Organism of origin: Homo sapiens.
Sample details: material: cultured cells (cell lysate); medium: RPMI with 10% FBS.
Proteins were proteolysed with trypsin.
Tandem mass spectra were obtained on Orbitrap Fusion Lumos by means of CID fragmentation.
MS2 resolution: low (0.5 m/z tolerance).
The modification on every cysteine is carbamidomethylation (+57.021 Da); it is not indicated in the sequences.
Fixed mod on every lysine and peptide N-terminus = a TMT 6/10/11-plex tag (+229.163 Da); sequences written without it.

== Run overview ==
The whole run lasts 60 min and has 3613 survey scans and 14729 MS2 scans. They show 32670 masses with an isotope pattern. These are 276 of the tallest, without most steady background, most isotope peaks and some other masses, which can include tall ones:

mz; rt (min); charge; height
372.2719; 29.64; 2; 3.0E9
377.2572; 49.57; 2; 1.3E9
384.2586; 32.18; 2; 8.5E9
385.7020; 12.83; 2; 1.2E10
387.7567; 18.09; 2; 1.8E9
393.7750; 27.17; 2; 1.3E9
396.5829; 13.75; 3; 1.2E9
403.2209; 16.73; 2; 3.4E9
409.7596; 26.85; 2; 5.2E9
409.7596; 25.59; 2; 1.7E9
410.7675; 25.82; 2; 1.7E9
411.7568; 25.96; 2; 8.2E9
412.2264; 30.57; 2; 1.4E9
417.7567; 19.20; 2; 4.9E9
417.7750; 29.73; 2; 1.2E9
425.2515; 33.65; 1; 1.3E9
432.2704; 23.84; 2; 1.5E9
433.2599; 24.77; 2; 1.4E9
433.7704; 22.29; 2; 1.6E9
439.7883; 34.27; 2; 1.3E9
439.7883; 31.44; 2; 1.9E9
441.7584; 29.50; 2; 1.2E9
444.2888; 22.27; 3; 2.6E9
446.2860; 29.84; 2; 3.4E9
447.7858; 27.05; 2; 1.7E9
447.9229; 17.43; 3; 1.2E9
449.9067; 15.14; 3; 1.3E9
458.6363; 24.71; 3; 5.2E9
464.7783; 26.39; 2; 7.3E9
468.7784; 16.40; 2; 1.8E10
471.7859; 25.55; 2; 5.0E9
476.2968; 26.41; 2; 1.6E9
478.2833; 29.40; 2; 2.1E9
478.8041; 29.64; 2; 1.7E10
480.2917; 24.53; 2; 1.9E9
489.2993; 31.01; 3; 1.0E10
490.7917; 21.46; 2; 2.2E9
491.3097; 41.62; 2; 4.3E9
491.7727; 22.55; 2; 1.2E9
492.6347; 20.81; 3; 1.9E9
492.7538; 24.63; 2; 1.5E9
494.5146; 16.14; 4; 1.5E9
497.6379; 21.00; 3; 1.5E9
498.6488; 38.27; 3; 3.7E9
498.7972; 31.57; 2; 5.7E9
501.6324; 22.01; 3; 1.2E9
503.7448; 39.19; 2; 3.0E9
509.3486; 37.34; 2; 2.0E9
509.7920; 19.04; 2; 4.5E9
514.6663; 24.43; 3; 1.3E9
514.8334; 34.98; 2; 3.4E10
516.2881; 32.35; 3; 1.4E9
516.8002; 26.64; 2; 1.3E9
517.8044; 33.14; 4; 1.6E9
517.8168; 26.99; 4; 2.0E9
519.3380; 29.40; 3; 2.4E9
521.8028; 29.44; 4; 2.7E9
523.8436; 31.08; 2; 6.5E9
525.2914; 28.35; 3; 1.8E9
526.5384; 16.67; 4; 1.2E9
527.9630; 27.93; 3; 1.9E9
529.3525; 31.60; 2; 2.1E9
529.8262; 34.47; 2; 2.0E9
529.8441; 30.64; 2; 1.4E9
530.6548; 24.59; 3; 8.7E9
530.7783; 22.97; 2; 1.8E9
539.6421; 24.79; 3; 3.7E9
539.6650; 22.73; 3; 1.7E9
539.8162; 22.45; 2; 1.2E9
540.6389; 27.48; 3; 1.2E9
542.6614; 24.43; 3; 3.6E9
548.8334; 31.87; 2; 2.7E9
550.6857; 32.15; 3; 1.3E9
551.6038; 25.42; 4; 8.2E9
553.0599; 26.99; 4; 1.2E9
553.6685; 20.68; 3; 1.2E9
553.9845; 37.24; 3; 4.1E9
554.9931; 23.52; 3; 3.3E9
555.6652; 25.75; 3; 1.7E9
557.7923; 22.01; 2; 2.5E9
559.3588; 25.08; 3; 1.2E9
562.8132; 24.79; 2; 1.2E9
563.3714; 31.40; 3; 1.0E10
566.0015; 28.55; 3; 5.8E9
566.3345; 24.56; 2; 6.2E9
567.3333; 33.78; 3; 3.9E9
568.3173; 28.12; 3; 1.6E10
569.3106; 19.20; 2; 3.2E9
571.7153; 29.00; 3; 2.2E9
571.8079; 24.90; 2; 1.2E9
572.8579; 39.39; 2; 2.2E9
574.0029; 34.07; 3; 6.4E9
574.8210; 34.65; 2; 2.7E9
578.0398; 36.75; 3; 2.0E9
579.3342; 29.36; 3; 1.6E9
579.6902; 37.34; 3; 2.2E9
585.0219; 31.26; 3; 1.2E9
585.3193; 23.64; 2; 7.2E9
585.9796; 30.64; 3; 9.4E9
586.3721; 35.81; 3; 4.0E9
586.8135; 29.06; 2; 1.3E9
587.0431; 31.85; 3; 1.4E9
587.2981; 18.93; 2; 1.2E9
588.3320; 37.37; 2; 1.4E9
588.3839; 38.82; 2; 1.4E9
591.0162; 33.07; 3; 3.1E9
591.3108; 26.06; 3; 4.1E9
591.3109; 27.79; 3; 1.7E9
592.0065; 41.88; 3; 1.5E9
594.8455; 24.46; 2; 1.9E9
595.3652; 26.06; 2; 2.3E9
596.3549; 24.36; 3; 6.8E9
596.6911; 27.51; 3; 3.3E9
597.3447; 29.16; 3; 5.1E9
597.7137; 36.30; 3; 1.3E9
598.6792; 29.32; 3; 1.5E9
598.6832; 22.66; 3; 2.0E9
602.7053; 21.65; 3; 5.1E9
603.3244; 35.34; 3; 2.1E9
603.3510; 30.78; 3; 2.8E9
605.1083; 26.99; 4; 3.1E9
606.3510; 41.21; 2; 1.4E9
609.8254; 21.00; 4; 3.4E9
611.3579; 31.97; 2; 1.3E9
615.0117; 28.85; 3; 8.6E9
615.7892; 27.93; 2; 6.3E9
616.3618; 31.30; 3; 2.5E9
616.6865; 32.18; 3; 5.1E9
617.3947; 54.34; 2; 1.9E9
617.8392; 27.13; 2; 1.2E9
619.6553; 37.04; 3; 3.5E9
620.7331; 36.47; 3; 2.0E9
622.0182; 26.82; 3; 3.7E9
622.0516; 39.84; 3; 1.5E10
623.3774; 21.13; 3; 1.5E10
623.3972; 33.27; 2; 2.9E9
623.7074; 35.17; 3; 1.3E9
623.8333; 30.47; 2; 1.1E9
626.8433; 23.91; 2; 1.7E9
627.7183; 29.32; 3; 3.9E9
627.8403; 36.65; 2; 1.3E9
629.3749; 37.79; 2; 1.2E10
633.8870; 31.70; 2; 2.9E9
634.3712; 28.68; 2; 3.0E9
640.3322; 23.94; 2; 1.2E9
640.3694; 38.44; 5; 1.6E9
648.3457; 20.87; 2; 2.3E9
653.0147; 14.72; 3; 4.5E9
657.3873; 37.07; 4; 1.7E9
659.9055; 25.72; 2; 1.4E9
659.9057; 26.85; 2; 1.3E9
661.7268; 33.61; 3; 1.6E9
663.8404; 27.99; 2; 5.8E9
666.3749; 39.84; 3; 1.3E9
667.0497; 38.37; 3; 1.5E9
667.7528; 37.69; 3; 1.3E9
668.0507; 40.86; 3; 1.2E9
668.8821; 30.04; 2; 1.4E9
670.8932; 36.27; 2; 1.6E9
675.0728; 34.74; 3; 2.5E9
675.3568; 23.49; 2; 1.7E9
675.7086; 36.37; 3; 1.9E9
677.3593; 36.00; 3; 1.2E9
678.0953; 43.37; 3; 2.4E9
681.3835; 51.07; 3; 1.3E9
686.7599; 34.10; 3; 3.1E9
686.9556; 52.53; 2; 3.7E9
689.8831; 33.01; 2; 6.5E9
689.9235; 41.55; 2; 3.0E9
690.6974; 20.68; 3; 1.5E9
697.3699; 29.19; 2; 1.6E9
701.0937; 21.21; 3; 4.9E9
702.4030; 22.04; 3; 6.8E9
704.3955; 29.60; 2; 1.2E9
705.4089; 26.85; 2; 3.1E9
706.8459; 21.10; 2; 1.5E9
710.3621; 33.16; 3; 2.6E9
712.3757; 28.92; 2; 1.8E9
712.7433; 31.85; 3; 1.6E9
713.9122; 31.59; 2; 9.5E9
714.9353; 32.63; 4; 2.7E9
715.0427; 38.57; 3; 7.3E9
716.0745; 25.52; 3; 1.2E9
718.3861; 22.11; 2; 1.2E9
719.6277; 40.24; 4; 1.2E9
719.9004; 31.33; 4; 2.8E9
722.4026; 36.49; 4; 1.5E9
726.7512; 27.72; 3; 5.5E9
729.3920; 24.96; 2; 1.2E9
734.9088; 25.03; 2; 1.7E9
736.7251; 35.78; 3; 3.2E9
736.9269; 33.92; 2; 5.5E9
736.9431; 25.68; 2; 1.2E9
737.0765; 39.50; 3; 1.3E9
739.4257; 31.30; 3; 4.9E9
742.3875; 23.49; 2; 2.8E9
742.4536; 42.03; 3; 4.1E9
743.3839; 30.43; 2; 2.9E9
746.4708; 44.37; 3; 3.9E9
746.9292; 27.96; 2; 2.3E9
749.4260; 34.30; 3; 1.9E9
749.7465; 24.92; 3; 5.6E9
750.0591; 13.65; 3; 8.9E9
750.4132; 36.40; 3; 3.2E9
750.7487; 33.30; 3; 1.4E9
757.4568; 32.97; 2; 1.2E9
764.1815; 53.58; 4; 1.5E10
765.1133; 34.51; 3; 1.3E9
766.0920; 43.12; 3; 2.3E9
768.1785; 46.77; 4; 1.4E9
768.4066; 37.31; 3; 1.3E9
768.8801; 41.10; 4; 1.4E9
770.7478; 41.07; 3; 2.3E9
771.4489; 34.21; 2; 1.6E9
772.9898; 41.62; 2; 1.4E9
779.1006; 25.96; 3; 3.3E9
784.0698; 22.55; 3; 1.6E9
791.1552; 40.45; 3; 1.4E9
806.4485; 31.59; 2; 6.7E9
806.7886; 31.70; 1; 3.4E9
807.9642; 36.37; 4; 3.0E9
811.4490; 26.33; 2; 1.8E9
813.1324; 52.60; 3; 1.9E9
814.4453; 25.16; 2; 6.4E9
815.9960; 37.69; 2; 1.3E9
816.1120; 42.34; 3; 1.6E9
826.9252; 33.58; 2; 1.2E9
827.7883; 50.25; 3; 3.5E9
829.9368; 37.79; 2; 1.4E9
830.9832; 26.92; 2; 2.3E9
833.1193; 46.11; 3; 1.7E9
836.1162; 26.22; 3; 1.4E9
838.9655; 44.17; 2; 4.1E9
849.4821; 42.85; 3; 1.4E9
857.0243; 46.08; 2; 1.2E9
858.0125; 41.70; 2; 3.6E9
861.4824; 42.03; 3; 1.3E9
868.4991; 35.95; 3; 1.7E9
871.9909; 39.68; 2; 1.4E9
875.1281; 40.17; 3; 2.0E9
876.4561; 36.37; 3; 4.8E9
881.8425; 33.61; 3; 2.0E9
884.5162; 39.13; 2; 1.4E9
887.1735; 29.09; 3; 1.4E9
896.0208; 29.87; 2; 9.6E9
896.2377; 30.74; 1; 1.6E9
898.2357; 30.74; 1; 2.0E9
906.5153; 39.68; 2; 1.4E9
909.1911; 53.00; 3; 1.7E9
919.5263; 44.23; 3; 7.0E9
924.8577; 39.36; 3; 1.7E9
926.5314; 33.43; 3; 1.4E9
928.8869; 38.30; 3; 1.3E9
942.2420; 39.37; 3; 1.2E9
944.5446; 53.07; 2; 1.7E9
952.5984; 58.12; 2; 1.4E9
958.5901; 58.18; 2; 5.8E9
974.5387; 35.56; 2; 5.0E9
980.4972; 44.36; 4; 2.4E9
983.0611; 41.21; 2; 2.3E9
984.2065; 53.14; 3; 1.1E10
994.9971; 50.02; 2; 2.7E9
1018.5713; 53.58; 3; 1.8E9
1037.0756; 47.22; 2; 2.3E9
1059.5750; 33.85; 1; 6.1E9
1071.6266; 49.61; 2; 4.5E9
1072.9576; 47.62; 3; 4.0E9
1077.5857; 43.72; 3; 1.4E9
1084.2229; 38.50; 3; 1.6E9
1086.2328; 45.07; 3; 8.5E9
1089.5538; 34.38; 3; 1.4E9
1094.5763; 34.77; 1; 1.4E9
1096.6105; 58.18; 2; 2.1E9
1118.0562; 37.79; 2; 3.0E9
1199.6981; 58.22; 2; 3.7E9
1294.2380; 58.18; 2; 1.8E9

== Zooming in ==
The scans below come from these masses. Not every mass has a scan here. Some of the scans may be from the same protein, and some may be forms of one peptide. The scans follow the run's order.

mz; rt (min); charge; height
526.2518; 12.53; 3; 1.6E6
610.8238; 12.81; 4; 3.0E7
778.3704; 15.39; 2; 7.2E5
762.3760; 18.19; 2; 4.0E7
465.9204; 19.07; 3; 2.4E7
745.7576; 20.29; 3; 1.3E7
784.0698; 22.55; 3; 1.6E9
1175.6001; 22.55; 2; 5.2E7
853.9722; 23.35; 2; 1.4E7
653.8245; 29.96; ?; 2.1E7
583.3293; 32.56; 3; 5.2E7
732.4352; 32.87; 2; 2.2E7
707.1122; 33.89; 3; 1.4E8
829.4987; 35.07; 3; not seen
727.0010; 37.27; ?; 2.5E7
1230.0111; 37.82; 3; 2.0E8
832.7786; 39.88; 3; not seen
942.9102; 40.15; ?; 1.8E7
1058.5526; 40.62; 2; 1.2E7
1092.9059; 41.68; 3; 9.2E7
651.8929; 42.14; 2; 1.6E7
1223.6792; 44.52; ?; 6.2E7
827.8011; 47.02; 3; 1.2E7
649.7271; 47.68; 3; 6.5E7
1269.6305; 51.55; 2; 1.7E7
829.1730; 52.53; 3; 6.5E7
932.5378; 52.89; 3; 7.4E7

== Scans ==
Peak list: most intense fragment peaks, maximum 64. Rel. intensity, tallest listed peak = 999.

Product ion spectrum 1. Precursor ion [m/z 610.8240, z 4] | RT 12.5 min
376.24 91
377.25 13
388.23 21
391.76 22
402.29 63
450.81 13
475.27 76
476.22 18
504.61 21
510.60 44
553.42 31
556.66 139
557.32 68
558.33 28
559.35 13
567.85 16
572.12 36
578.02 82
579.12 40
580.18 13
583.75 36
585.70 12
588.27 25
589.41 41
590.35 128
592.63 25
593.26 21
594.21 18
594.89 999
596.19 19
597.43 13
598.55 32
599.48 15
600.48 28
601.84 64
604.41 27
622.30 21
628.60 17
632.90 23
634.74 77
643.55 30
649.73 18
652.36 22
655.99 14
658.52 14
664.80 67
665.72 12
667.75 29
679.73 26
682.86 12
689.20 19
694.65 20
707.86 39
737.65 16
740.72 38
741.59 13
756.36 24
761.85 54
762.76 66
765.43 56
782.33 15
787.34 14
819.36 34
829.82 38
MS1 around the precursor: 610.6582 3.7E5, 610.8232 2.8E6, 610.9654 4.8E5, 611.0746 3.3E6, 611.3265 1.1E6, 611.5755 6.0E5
Match: FDSSHDRNEPFVFSLGK
Confidence in the match: 0.25
Competing matches: none
Marked peaks:
y1: 376.24
b8²⁺: 594.89

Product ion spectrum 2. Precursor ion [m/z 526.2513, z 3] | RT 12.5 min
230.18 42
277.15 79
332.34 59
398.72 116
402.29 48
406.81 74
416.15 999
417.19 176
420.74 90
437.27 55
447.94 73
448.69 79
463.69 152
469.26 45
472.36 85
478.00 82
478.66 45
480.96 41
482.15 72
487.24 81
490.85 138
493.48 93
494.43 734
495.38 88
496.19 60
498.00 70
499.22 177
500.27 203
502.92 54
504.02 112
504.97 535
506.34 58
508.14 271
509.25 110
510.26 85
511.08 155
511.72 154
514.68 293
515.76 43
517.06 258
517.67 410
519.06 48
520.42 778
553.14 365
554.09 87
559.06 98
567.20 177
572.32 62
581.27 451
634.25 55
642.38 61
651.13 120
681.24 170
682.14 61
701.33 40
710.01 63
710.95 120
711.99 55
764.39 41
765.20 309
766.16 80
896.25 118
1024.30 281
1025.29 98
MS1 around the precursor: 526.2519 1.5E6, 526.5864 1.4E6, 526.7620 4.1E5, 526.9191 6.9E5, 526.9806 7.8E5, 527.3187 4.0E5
Match: YEENMQHPGSR
Confidence in the match: 0.99
Competing matches: none
Marked peaks:
y5²⁺: 277.15
y7²⁺: 406.81
y4: 416.15
y4 isotope: 417.19
b5²⁺: 448.69
y8²⁺: 463.69
y9-H2O²⁺: 519.06
p-H2O³⁺: 520.42
y5: 553.14
y5 isotope: 554.09
b7²⁺: 581.27
b3: 651.13
y6: 681.24
y6 isotope: 682.14
b4: 765.20
b4 isotope: 766.16
b5: 896.25
b6: 1024.30
b6 isotope: 1025.29

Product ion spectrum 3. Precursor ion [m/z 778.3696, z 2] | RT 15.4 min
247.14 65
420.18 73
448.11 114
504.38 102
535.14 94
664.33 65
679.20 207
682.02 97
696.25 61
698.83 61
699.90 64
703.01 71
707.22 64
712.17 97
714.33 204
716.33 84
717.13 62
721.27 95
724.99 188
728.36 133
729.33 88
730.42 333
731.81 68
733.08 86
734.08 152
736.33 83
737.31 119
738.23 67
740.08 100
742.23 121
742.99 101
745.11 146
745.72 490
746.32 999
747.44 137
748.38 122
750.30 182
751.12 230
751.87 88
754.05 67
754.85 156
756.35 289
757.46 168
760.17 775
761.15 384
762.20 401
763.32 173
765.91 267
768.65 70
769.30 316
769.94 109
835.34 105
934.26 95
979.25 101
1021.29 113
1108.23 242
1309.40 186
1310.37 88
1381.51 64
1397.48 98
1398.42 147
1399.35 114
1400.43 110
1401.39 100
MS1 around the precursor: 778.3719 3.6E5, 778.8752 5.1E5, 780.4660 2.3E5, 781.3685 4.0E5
Match: W[+31.9898]SSGVGGSGGGSSGR
Confidence in the match: 0.90
Competing matches: none
Marked peaks:
a1: 420.18
b1: 448.11
b2: 535.14
y8: 664.33
b4: 679.20
y9: 721.27
a5: 750.30
p-H2O²⁺: 769.30
b6: 835.34
y12: 934.26
y13: 1021.29
b14: 1381.51

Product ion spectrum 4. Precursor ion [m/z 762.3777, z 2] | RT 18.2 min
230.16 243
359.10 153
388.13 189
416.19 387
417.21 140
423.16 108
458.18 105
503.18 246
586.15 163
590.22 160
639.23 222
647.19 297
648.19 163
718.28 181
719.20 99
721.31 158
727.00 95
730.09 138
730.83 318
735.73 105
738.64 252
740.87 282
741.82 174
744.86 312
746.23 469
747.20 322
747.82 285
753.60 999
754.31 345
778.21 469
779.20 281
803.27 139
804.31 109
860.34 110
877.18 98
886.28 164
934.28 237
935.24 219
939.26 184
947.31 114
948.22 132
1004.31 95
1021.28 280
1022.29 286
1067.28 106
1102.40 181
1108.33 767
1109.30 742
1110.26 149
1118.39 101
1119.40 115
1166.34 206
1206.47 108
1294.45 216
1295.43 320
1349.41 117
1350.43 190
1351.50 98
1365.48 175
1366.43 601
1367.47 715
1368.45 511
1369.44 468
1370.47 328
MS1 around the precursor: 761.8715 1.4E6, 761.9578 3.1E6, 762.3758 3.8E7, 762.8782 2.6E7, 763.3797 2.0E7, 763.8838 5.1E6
Against scan 3, the neutral mass is about 31.98 Da lighter. Shared peaks include that scan's y9, y12 and y13. Shifted by that mass: that scan's b1 to 416.19, b2 to 503.18, b4 to 647.19, b6 to 803.27, b14 to 1349.41.
Match: WSSGVGGSGGGSSGR
Confidence in the match: 0.99
Competing matches: none
Marked peaks:
a1: 388.13
b1: 416.19
b1 isotope: 417.21
b2: 503.18
b3: 590.22
b4: 647.19
b4 isotope: 648.19
a5: 718.28
y9: 721.31
b5: 746.23
p-H2O²⁺: 753.60
p-NH3²⁺: 754.31
y10: 778.21
y10 isotope: 779.20
b6: 803.27
b7: 860.34
y11: 877.18
y12: 934.28
b8: 947.31
b9 or y13-NH3: 1004.31
y13: 1021.28
y14: 1108.33
b11: 1118.39
b14: 1349.41

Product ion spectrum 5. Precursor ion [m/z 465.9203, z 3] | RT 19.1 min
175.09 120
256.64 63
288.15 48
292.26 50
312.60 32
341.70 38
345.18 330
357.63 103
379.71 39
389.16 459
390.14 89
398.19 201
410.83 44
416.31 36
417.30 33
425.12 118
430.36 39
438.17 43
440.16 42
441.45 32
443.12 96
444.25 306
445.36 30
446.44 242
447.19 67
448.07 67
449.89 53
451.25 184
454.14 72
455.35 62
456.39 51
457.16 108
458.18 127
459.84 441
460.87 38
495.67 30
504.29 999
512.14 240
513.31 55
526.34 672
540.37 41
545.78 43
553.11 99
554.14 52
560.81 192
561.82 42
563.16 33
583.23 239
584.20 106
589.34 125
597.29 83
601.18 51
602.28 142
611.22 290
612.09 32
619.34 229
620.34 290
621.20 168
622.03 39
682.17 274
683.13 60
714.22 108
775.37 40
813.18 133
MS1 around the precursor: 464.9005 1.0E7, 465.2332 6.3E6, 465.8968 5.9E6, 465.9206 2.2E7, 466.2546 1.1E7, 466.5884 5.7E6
Match: DIYRDDITR
Confidence in the match: 0.99
Competing matches: none
Marked peaks:
y1: 175.09
b1: 345.18
y3 or b4²⁺: 389.16
a2: 430.36
b2: 458.18
p-H2O³⁺: 459.84
y4 or b6²⁺: 504.29
y8²⁺: 526.34
b7²⁺: 560.81
b8-H2O²⁺ or y5-NH3: 602.28
b8²⁺: 611.22
y5: 619.34
y6: 775.37

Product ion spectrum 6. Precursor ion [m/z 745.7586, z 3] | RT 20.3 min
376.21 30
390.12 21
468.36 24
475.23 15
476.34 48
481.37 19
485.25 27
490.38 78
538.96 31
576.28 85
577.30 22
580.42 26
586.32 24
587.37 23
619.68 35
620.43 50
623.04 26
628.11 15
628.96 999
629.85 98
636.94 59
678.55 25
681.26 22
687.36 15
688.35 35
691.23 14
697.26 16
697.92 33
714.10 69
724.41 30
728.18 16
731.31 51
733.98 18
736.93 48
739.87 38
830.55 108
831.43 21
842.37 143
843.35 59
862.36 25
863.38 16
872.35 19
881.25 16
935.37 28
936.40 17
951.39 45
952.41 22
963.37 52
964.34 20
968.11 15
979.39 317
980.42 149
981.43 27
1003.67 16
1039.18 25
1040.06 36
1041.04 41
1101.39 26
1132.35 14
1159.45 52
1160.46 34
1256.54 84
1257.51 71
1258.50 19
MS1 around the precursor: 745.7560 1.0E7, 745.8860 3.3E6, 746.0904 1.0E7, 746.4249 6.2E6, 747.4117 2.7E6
Match: AALTQQHPPVTNGDTVK
Confidence in the match: 0.99
Competing matches: none
Marked peaks:
y1: 376.21
y2: 475.23
b3: 485.25
y3: 576.28
y3 isotope: 577.30
y9²⁺: 580.42
b4: 586.32
y10²⁺: 628.96
b10²⁺: 636.94
y5-NH3: 731.31
b14²⁺: 830.55
b6: 842.37
b6 isotope: 843.35
y6: 862.36
y6 isotope: 863.38
a7: 951.39
y7: 963.37
y7 isotope: 964.34
b7: 979.39
b7 isotope: 980.42
y9: 1159.45
y9 isotope: 1160.46
y10: 1256.54
y10 isotope: 1257.51

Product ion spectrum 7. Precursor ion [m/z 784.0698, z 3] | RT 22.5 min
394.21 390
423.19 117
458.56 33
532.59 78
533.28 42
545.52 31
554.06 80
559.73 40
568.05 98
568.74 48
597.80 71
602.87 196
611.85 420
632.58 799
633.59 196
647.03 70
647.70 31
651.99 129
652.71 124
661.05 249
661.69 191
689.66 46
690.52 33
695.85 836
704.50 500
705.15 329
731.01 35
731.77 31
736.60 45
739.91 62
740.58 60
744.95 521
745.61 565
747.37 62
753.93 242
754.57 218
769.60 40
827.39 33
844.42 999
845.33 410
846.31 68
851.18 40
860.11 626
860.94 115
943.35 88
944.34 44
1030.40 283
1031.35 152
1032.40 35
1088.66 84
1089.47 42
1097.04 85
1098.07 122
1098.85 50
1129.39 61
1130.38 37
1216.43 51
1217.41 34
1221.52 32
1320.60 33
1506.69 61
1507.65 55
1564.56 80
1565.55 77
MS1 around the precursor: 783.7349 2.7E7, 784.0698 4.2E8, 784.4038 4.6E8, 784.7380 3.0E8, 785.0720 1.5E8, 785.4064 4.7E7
Match: ALRTDYNASVSVPDSSGPER
Confidence in the match: 0.99
Competing matches: none
Marked peaks:
b5²⁺: 394.21
y8²⁺: 423.19
b8²⁺: 568.05
y6: 632.58
y6 isotope: 633.59
b10-H2O²⁺: 651.99
b10-NH3²⁺: 652.71
b10²⁺: 661.05
b11-H2O²⁺ or b11-NH3²⁺: 695.85
b11²⁺: 704.50
b12-H2O²⁺: 744.95
y7: 747.37
b12²⁺: 753.93
b5-NH3: 769.60
y8-NH3: 827.39
y8: 844.42
y8 isotope: 845.33
b14²⁺: 860.11
y9: 943.35
y9 isotope: 944.34
y10: 1030.40
y10 isotope: 1031.35
b19²⁺: 1088.66
y11: 1129.39
y11 isotope: 1130.38
y12: 1216.43
y12 isotope: 1217.41
b9: 1221.52
b10: 1320.60
b12: 1506.69
b12 isotope: 1507.65
y15: 1564.56
y15 isotope: 1565.55

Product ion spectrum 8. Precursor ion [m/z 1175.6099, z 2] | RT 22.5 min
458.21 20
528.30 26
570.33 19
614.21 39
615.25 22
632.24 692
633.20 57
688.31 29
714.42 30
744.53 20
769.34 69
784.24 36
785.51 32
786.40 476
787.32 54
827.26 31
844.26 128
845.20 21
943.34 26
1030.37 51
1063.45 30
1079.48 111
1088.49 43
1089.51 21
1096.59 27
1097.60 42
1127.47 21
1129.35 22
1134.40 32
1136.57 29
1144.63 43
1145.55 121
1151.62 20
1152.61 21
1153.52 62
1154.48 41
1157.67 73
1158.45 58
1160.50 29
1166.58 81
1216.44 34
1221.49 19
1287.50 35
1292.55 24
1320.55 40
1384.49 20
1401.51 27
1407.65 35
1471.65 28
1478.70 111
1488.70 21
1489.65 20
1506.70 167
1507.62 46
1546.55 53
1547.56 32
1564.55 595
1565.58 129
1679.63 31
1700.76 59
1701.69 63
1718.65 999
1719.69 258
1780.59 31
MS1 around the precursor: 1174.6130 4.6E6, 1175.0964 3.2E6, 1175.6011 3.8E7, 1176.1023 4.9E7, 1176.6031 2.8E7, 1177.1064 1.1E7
The same neutral mass as scan 7, in a different charge state and at about the same time. Recurring here: scan 7's b10, b12, y6, y8, y9, y10, y12 and y15.
Match: ALRTDYNASVSVPDSSGPER
Confidence in the match: 0.90
Competing matches: none
Marked peaks:
y4: 458.21
b3: 570.33
y6-H2O: 614.21
y6: 632.24
y6 isotope: 633.20
b5-NH3: 769.34
b5: 786.40
b5 isotope: 787.32
y8-NH3: 827.26
y8: 844.26
y8 isotope: 845.20
y9: 943.34
y10: 1030.37
b7: 1063.45
b19-H2O²⁺: 1079.48
b8: 1134.40
p-H2O²⁺: 1166.58
y12: 1216.44
b9: 1221.49
y13: 1287.50
b10: 1320.55
y14-NH3: 1384.49
y14: 1401.51
b11: 1407.65
a12: 1478.70
b12-H2O: 1488.70
b12: 1506.70
b12 isotope: 1507.62
y15-H2O: 1546.55
y15: 1564.55
y15 isotope: 1565.58
y16: 1679.63
b14-H2O: 1700.76
b14: 1718.65
b14 isotope: 1719.69

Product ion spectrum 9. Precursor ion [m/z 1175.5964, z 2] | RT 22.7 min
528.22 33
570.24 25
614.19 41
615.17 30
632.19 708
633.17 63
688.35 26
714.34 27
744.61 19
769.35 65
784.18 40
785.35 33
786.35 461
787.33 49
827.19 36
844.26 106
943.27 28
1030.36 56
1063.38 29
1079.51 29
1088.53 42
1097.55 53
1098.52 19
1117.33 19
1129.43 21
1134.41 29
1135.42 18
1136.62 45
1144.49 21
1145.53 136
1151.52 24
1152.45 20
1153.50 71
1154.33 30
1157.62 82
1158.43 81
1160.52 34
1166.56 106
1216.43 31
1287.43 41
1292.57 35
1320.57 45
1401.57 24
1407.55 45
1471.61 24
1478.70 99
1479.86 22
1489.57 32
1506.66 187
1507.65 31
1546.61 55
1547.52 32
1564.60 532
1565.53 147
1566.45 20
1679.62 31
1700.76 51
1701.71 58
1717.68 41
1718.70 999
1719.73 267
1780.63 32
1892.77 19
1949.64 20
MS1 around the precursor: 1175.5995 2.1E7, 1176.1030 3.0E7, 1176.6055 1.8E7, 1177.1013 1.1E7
Same neutral mass as scan 7, in a different charge state and at about the same time. The peaks in common include scan 7's b12, y6, y8, y9, y10, y11, y12 and y15.
Match: ALRTDYNASVSVPDSSGPER
Confidence in the match: 0.99
Competing matches: none
Marked peaks:
y5-NH3: 528.22
b3: 570.24
y6-H2O: 614.19
y6: 632.19
y6 isotope: 633.17
b5-NH3: 769.35
b5: 786.35
b5 isotope: 787.33
y8-NH3: 827.19
y8: 844.26
y9: 943.27
y10: 1030.36
b7: 1063.38
y11: 1129.43
b8: 1134.41
b8 isotope: 1135.42
p-H2O²⁺: 1166.56
y12: 1216.43
y13: 1287.43
a10: 1292.57
b10: 1320.57
y14: 1401.57
b11: 1407.55
a12: 1478.70
b12: 1506.66
b12 isotope: 1507.65
y15-H2O: 1546.61
y15: 1564.60
y15 isotope: 1565.53
y16: 1679.62
b14-H2O: 1700.76
b14: 1718.70
b14 isotope: 1719.73
y17: 1780.63
b16: 1892.77

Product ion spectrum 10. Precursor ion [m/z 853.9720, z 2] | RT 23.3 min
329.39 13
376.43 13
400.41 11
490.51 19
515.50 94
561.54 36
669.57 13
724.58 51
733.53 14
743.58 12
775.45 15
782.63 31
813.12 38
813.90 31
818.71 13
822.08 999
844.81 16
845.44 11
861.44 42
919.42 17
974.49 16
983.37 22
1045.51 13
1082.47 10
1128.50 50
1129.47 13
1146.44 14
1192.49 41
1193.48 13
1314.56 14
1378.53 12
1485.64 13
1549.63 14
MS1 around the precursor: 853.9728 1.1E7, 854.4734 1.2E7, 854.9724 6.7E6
Match: VADM[+15.9949]ALHYANK
Confidence in the match: 0.99
Competing matches: none
Marked peaks:
b3: 515.50
y3: 561.54
y4: 724.58
y5: 861.44
b7: 983.37
b8-H2O: 1128.50
b8-H2O isotope: 1129.47
y8: 1192.49
y8 isotope: 1193.48

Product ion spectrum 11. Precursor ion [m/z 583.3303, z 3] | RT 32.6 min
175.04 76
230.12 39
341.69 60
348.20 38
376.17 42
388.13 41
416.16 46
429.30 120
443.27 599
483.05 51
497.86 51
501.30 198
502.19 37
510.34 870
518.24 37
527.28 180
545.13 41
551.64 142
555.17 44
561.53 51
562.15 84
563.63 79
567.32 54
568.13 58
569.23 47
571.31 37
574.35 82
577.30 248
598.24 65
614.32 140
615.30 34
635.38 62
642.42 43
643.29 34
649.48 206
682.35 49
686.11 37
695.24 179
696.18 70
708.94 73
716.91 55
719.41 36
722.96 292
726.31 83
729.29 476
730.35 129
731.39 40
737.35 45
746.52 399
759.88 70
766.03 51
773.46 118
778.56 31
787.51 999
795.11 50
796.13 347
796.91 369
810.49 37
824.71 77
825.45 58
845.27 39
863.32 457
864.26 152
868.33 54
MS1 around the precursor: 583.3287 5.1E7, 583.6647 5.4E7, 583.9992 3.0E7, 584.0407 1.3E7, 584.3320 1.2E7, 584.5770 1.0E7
Match: SALIDRPAPFFER
Confidence in the match: 0.99
Competing matches: none
Marked peaks:
y1: 175.04
b2: 388.13
b6²⁺: 443.27
b3 or y8-H2O²⁺: 501.30
y8²⁺: 510.34
b8²⁺: 527.28
p-H2O³⁺: 577.30
y4: 598.24
b4: 614.32
b4 isotope: 615.30
b10²⁺: 649.48
y5: 695.24
y5 isotope: 696.18
b11²⁺: 722.96
b5: 729.29
b5 isotope: 730.35
b12²⁺: 787.51
y7: 863.32
y7 isotope: 864.26

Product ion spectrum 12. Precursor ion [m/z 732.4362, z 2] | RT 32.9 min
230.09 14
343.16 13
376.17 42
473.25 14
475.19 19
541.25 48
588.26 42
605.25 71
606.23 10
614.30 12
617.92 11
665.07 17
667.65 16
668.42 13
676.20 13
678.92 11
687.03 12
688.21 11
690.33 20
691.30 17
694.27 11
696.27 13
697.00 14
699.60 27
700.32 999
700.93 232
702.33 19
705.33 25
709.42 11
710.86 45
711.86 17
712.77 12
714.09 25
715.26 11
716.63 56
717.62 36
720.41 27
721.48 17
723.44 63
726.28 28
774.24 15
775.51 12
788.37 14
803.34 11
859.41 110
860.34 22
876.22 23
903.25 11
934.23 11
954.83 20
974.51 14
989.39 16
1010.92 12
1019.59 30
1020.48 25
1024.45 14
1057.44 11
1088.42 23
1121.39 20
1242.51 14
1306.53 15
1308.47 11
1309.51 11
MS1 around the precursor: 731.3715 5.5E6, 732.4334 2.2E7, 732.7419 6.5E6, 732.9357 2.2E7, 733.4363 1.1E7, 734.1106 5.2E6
Match: LM[+15.9949]DAAELVK
Confidence in the match: 0.99
Competing matches: none
Marked peaks:
y1: 376.17
y3: 588.26
b3: 605.25
b3 isotope: 606.23
y4-NH3: 700.32
p-H2O²⁺: 723.44
y6: 859.41
y6 isotope: 860.34
b6: 876.22
b8: 1088.42
y8: 1121.39

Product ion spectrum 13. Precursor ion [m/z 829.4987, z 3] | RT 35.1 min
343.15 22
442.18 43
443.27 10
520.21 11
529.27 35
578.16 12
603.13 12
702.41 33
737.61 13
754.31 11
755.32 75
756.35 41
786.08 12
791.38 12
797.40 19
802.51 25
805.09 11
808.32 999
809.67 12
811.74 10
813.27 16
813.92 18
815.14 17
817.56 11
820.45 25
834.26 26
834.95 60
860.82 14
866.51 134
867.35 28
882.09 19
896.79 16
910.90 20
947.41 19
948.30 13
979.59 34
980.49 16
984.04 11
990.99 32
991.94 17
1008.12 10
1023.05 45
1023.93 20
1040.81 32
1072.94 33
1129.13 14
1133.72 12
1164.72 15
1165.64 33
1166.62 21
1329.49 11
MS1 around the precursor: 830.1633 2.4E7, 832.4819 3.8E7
Match: LVSPEPPPKGFLVM[+15.9949]GSK
Confidence in the match: 0.99
Competing matches: none
Marked peaks:
b1: 343.15
b2: 442.18
b2 isotope: 443.27
b3: 529.27
b9²⁺: 702.41
b5: 755.32
b5 isotope: 756.35
b6-H2O: 834.26
y12²⁺: 866.51
y14²⁺: 979.59
y15²⁺: 1023.05
y16²⁺: 1072.94

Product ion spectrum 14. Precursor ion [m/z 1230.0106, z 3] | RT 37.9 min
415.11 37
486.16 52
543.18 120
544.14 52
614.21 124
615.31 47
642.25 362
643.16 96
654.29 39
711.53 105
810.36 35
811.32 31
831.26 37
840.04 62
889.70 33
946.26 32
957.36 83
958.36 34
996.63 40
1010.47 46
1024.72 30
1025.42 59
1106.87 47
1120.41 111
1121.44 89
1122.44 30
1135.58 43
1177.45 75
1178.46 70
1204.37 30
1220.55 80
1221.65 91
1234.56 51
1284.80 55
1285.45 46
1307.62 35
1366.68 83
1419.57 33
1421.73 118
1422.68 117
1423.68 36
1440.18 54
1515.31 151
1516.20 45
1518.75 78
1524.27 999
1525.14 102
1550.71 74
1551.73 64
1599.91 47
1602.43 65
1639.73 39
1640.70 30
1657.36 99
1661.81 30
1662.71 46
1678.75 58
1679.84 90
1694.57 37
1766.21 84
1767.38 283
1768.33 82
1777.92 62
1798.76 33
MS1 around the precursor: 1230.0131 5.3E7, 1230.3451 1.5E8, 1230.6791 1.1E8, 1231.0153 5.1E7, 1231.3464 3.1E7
Match: AGGAGVPAFYTPTGYGTLVQEGGSPIKYNK
Confidence in the match: 0.99
Competing matches: none
Marked peaks:
b3: 415.11
b4: 486.16
b5: 543.18
b5 isotope: 544.14
a6: 614.21
b6: 642.25
b6 isotope: 643.16
y7²⁺: 654.29
y9²⁺: 711.53
b8: 810.36
b9: 957.36
b9 isotope: 958.36
y4: 1010.47
y15²⁺: 1025.42
b10: 1120.41
b10 isotope: 1121.44
y6: 1220.55
b11: 1221.65
y20²⁺: 1284.80
y7: 1307.62
y21²⁺: 1366.68
b13: 1419.57
y9: 1421.73
y9 isotope: 1422.68
y22²⁺: 1440.18
y24-NH3²⁺ or y24-H2O²⁺: 1515.31
y24²⁺: 1524.27
y10: 1550.71
y10 isotope: 1551.73
b28²⁺: 1599.91
b15: 1639.73
b15 isotope: 1640.70
y11-NH3: 1661.81
y29²⁺: 1694.57
y12: 1777.92

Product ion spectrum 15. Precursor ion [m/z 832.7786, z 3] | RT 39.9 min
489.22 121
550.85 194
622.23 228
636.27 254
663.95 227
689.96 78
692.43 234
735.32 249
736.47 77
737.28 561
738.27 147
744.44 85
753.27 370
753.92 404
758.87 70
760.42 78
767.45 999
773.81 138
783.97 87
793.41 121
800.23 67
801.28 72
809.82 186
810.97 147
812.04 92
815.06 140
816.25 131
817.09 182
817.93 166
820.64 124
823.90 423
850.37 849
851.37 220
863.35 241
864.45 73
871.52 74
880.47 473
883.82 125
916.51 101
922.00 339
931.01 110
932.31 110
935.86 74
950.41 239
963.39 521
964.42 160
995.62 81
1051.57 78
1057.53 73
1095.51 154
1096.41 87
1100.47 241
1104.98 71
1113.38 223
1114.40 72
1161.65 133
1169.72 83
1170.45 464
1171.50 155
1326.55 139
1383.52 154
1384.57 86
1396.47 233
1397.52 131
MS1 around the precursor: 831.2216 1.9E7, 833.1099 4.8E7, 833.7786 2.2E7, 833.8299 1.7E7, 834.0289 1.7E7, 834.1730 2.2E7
Match: TQYLQSYGPEHLLTFSNLR
Confidence in the match: 0.99
Competing matches: none
Marked peaks:
y4: 489.22
y9²⁺: 550.85
b3: 622.23
y5: 636.27
y11²⁺: 663.95
b10-H2O²⁺: 689.96
y12²⁺: 692.43
b4: 735.32
b4 isotope: 736.47
y6: 737.28
y6 isotope: 738.27
b11²⁺: 767.45
y13²⁺: 773.81
b12²⁺: 823.90
y7: 850.37
y7 isotope: 851.37
b5: 863.35
b5 isotope: 864.45
b13-H2O²⁺: 871.52
b13²⁺: 880.47
b14-H2O²⁺: 922.00
b14²⁺: 931.01
b6-H2O: 932.31
b6: 950.41
y8: 963.39
y8 isotope: 964.42
b15-H2O²⁺: 995.62
b7-H2O: 1095.51
y9: 1100.47
b17²⁺: 1104.98
b7: 1113.38
b7 isotope: 1114.40
b18²⁺: 1161.65
b8: 1170.45
b8 isotope: 1171.50
y11: 1326.55
y12: 1383.52
y12 isotope: 1384.57
b10: 1396.47
b10 isotope: 1397.52

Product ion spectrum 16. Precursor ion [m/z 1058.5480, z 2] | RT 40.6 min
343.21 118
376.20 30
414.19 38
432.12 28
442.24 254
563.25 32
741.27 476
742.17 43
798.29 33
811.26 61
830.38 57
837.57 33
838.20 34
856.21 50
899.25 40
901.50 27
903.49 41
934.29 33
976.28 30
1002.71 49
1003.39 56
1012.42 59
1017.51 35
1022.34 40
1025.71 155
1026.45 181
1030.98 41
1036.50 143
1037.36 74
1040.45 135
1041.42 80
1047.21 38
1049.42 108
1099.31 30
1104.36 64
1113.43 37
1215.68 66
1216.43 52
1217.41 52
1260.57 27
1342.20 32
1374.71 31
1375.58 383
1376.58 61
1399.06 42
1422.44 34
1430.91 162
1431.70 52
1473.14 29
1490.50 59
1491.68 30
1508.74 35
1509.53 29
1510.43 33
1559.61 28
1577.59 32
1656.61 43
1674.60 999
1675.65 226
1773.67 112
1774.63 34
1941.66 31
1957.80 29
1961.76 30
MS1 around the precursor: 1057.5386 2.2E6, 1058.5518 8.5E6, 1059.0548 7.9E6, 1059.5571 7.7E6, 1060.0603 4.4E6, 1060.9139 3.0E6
Match: LVPSGSELTFDYQFQR
Confidence in the match: 0.90
Competing matches: none
Marked peaks:
b1: 343.21
a2: 414.19
y3-H2O: 432.12
b2: 442.24
y5: 741.27
y5 isotope: 742.17
y6-H2O: 838.20
y6: 856.21
b7: 899.25
y7: 1003.39
b8: 1012.42
p-H2O²⁺: 1049.42
y8: 1104.36
b9: 1113.43
y9: 1217.41
b10: 1260.57
b11: 1375.58
b11 isotope: 1376.58
y12: 1490.50
y12 isotope: 1491.68
y13-H2O: 1559.61
y13: 1577.59
y14-H2O: 1656.61
y14: 1674.60
y14 isotope: 1675.65
y15: 1773.67
y15 isotope: 1774.63

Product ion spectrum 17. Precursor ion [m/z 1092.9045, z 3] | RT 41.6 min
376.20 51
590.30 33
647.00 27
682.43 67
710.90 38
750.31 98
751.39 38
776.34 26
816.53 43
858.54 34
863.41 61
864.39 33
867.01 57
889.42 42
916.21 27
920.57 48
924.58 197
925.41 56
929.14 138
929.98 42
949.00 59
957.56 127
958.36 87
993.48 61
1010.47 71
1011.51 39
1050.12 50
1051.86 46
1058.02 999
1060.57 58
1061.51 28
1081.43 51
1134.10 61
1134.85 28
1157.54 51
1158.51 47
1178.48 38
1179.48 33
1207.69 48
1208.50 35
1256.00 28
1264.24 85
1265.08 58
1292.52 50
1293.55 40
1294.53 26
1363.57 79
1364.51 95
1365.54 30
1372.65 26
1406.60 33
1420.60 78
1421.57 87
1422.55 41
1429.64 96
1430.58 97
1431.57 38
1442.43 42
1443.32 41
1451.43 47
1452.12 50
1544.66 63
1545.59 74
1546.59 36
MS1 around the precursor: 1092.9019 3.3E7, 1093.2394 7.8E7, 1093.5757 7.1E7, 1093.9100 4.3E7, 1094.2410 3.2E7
Match: HVGPGVLSMANAGPNTN[+0.9840]GSQFFICTIK
Confidence in the match: 0.98
Competing matches: none
Marked peaks:
y1: 376.20
y3: 590.30
b13²⁺: 710.90
y4: 750.31
y4 isotope: 751.39
b6: 776.34
b15²⁺: 816.53
y5: 863.41
y5 isotope: 864.39
b16²⁺: 867.01
b7: 889.42
b17²⁺: 924.58
y14²⁺: 929.14
y15²⁺: 957.56
y6: 1010.47
y6 isotope: 1011.51
y17²⁺: 1050.12
b20²⁺: 1060.57
b21²⁺: 1134.10
y7: 1157.54
y7 isotope: 1158.51
b10: 1178.48
b10 isotope: 1179.48
b22²⁺: 1207.69
b23²⁺: 1264.24
b11: 1292.52
b11 isotope: 1293.55
b12: 1363.57
y9: 1372.65
b13: 1420.60
b13 isotope: 1421.57
y10: 1429.64
y10 isotope: 1430.58
y11: 1544.66
y11 isotope: 1545.59

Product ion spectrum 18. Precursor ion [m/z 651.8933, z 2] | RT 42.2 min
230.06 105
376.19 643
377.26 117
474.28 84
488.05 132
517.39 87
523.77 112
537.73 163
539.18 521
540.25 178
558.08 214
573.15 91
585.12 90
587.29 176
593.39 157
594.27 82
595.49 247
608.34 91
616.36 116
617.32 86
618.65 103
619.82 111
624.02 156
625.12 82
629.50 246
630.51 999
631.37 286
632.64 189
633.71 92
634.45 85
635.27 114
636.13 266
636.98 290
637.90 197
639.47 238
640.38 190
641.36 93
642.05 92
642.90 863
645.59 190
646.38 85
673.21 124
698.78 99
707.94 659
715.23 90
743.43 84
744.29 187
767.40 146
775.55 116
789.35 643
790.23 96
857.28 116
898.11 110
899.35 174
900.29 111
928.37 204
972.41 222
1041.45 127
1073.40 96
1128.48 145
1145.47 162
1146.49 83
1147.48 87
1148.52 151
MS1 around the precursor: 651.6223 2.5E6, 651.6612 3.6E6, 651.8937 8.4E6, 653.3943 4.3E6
Match: TWLNIALSR
Confidence in the match: 0.99
Competing matches: none
Marked peaks:
b3: 630.51
b3 isotope: 631.37
p-H2O²⁺: 642.90
y6: 673.21
b4: 744.29
b5: 857.28
b6: 928.37
y8: 972.41
b7: 1041.45
b8: 1128.48

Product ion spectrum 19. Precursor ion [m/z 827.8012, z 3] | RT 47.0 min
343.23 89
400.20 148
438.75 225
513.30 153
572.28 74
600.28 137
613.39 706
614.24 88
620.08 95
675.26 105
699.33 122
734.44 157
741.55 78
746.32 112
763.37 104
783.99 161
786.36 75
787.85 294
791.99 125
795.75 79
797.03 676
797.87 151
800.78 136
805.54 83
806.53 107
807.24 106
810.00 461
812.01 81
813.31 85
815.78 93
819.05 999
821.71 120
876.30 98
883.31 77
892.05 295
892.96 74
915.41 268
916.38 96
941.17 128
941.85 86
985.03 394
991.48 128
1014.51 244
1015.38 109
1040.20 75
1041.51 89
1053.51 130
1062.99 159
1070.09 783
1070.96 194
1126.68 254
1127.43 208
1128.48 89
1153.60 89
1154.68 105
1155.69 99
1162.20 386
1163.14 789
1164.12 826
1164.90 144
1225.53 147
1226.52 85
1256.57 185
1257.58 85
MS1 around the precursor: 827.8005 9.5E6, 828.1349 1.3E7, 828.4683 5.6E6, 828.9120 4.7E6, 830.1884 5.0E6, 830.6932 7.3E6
Match: IGLSVSEVIEGYEIACRK
Confidence in the match: 0.99
Competing matches: none
Marked peaks:
b1: 343.23
b2: 400.20
y5²⁺: 438.75
b3: 513.30
a4: 572.28
b4: 600.28
y8²⁺: 613.39
y3-NH3: 675.26
b5: 699.33
y10²⁺: 734.44
y4-NH3: 746.32
y4: 763.37
y11²⁺: 783.99
b6: 786.36
p-H2O³⁺: 821.71
y5: 876.30
y13²⁺: 892.05
b7: 915.41
b7 isotope: 916.38
y14²⁺: 941.85
y15²⁺: 985.03
b8: 1014.51
b8 isotope: 1015.38
y16²⁺: 1041.51
b17²⁺: 1053.51
y17²⁺: 1070.09
y8: 1225.53
y8 isotope: 1226.52
b10: 1256.57
b10 isotope: 1257.58

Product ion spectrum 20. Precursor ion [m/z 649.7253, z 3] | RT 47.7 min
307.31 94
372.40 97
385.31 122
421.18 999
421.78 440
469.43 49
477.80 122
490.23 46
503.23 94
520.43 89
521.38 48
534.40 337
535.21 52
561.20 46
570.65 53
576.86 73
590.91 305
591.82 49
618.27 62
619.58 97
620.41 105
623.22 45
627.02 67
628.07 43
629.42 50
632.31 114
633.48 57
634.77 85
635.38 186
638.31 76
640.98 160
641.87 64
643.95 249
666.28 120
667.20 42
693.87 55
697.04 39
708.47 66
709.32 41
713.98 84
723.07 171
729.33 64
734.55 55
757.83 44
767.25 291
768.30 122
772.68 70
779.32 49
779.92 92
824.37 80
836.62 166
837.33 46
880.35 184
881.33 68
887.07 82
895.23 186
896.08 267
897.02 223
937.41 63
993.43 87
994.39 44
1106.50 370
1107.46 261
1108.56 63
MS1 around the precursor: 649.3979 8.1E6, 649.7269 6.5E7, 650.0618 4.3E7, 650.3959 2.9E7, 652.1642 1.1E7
Match: INRLDLLITYLNTR
Confidence in the match: 0.99
Competing matches: none
Marked peaks:
b3²⁺: 307.31
b5²⁺: 421.18
b6²⁺: 477.80
y4: 503.23
b7²⁺: 534.40
b8²⁺: 590.91
b9-H2O²⁺: 632.31
p-H2O³⁺: 643.95
y5: 666.28
y5 isotope: 667.20
b10-H2O²⁺: 713.98
b10²⁺: 723.07
y6: 767.25
y6 isotope: 768.30
b11²⁺: 779.92
b5-NH3: 824.37
b12²⁺: 836.62
y7: 880.35
y7 isotope: 881.33
b13²⁺: 887.07
b6-NH3: 937.41
y8: 993.43
y8 isotope: 994.39
y9: 1106.50
y9 isotope: 1107.46

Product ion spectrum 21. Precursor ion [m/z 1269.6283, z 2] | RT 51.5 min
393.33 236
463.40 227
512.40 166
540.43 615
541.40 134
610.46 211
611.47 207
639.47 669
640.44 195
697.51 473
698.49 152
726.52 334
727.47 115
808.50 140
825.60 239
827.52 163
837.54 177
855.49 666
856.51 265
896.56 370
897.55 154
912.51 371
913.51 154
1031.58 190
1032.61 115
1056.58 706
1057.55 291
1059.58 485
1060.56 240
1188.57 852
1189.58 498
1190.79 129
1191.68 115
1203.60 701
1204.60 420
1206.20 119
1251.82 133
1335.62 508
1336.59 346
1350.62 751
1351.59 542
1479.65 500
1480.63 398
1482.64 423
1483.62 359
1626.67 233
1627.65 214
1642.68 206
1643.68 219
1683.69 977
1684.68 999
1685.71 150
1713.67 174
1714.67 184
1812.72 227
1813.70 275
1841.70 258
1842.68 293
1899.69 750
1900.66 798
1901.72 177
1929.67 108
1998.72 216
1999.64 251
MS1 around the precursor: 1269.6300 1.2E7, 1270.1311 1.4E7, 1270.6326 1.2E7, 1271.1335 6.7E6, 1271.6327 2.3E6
Match: YFVSEGFEFFCAQSFSK
Confidence in the match: 0.99
Competing matches: none
Marked peaks:
b1: 393.33
y2: 463.40
a2: 512.40
b2: 540.43
b2 isotope: 541.40
y3: 610.46
b3: 639.47
b3 isotope: 640.44
y4: 697.51
b4: 726.52
b4 isotope: 727.47
y5-NH3: 808.50
y5: 825.60
a5: 827.52
b5-H2O: 837.54
b5: 855.49
b5 isotope: 856.51
y6: 896.56
y6 isotope: 897.55
b6: 912.51
b6 isotope: 913.51
a7: 1031.58
y7: 1056.58
y7 isotope: 1057.55
b7: 1059.58
b7 isotope: 1060.56
b8: 1188.57
b8 isotope: 1189.58
y8: 1203.60
y8 isotope: 1204.60
b9: 1335.62
b9 isotope: 1336.59
y9: 1350.62
y9 isotope: 1351.59
y10: 1479.65
y10 isotope: 1480.63
b10: 1482.64
b10 isotope: 1483.62
y11: 1626.67
y11 isotope: 1627.65
b11: 1642.68
b11 isotope: 1643.68
y12: 1683.69
y12 isotope: 1684.68
b12: 1713.67
b12 isotope: 1714.67
y13: 1812.72
b13: 1841.70
b13 isotope: 1842.68
y14: 1899.69
y14 isotope: 1900.66

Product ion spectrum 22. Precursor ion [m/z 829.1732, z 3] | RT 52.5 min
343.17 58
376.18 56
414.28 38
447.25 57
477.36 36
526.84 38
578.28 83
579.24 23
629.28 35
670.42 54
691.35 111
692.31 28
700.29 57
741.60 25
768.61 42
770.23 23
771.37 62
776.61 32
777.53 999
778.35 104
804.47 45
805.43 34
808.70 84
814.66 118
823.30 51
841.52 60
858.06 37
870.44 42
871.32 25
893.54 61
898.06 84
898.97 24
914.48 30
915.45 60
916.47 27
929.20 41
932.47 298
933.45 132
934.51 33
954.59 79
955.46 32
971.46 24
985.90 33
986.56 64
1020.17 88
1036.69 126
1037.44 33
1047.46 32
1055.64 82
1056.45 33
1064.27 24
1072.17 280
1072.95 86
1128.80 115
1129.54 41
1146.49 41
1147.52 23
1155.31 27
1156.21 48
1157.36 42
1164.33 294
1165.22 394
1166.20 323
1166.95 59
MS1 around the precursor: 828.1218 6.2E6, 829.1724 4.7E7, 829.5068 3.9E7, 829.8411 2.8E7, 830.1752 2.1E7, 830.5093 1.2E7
Match: LATNAAVTVLRVDQIIMAK
Confidence in the match: 0.99
Competing matches: none
Marked peaks:
b1: 343.17
y1: 376.18
b2: 414.28
y2: 447.25
y3: 578.28
y3 isotope: 579.24
b4: 629.28
b11²⁺: 670.42
y4: 691.35
y4 isotope: 692.31
b5: 700.29
b6: 771.37
b13²⁺: 777.53
y5: 804.47
y12²⁺: 808.70
b14²⁺: 841.52
y13²⁺: 858.06
b7: 870.44
b7 isotope: 871.32
y14²⁺: 893.54
b15²⁺: 898.06
y6-H2O: 914.48
y15²⁺: 929.20
y6: 932.47
y6 isotope: 933.45
b8: 971.46
b17²⁺: 1020.17
y17²⁺: 1036.69
y7: 1047.46
b18²⁺: 1055.64
y18²⁺: 1072.17
y8: 1146.49
y8 isotope: 1147.52

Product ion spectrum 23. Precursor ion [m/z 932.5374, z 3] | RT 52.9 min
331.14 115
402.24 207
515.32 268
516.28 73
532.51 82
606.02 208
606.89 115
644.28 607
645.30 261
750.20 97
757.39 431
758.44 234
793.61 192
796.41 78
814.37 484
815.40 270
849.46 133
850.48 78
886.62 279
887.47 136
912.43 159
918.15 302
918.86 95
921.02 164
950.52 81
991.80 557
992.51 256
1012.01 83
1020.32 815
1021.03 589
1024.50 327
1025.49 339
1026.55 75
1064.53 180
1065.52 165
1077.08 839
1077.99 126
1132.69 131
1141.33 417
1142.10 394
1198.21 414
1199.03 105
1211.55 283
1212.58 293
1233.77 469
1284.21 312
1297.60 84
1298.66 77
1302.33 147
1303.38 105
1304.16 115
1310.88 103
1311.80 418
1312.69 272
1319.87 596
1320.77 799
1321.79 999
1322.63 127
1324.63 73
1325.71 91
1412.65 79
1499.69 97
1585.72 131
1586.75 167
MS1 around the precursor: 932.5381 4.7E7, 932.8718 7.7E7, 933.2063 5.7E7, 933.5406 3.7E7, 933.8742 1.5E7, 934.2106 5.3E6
Match: TAIELGPLWSSSLFNTGFLKR
Confidence in the match: 0.99
Competing matches: none
Marked peaks:
b1: 331.14
b2: 402.24
b3: 515.32
b3 isotope: 516.28
b4: 644.28
y11²⁺: 750.20
b5: 757.39
b5 isotope: 758.44
y12²⁺: 793.61
b6-H2O: 796.41
b6: 814.37
b6 isotope: 815.40
y5: 849.46
y5 isotope: 850.48
y13²⁺: 886.62
y6: 950.52
y15²⁺: 991.80
y16²⁺: 1020.32
b8: 1024.50
y7: 1064.53
y17²⁺: 1077.08
b19²⁺: 1132.69
y18²⁺: 1141.33
y8: 1211.55
b10: 1297.60
b10 isotope: 1298.66
b20-H2O²⁺: 1302.33
y9: 1324.63
y12: 1585.72

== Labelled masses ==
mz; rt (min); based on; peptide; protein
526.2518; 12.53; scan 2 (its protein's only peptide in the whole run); YEENMQHPGSR; MUC16 (rests on one peptide)
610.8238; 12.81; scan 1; FDSSHDRNEPFVFSLGK (only a guess); FKBP5, if the peptide is right
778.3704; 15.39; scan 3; W[+31.9898]SSGVGGSGGGSSGR; UBR5
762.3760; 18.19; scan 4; WSSGVGGSGGGSSGR; UBR5
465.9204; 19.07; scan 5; DIYRDDITR; SPEN
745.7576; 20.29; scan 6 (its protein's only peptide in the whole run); AALTQQHPPVTNGDTVK; ATF2 (rests on one peptide)
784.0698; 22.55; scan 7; ALRTDYNASVSVPDSSGPER; HNRNPK
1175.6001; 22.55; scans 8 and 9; ALRTDYNASVSVPDSSGPER; HNRNPK
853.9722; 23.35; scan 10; VADM[+15.9949]ALHYANK; CCT8
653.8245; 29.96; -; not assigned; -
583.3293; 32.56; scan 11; SALIDRPAPFFER; EPB41L1
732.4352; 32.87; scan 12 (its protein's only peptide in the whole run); LM[+15.9949]DAAELVK; CWF19L1 (rests on one peptide)
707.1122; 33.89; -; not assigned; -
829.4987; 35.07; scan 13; LVSPEPPPKGFLVM[+15.9949]GSK; EPB41L1
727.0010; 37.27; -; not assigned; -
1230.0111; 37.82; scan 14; AGGAGVPAFYTPTGYGTLVQEGGSPIKYNK; OXCT1
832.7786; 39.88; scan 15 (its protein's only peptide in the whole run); TQYLQSYGPEHLLTFSNLR; VPS33B (rests on one peptide)
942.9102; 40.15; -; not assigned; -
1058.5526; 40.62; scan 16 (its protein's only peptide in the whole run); LVPSGSELTFDYQFQR; SETD2 (rests on one peptide)
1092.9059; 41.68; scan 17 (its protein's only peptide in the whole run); HVGPGVLSMANAGPNTN[+0.9840]GSQFFICTIK; PPIF (rests on one peptide)
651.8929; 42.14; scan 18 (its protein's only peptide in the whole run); TWLNIALSR; TONSL (rests on one peptide)
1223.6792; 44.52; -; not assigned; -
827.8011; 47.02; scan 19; IGLSVSEVIEGYEIACRK; CCT8
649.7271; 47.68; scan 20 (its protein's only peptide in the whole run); INRLDLLITYLNTR; CASP8 (rests on one peptide)
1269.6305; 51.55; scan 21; YFVSEGFEFFCAQSFSK; GOT1
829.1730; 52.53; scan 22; LATNAAVTVLRVDQIIMAK; CCT8
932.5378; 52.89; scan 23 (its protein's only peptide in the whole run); TAIELGPLWSSSLFNTGFLKR; TRMT1L (rests on one peptide)

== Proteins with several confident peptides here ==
- Scans 10, 19 and 22: 3 peptides of T-complex protein 1 subunit theta (CCT8, P50990). These scans cover residues 121-138, 297-307 and 510-528 of its 548 residues.
- Scans 11 and 13: 2 peptides of Band 4.1-like protein 1 (EPB41L1, Q9H4G0). These scans cover residues 376-392 and 407-419 of its 881 residues.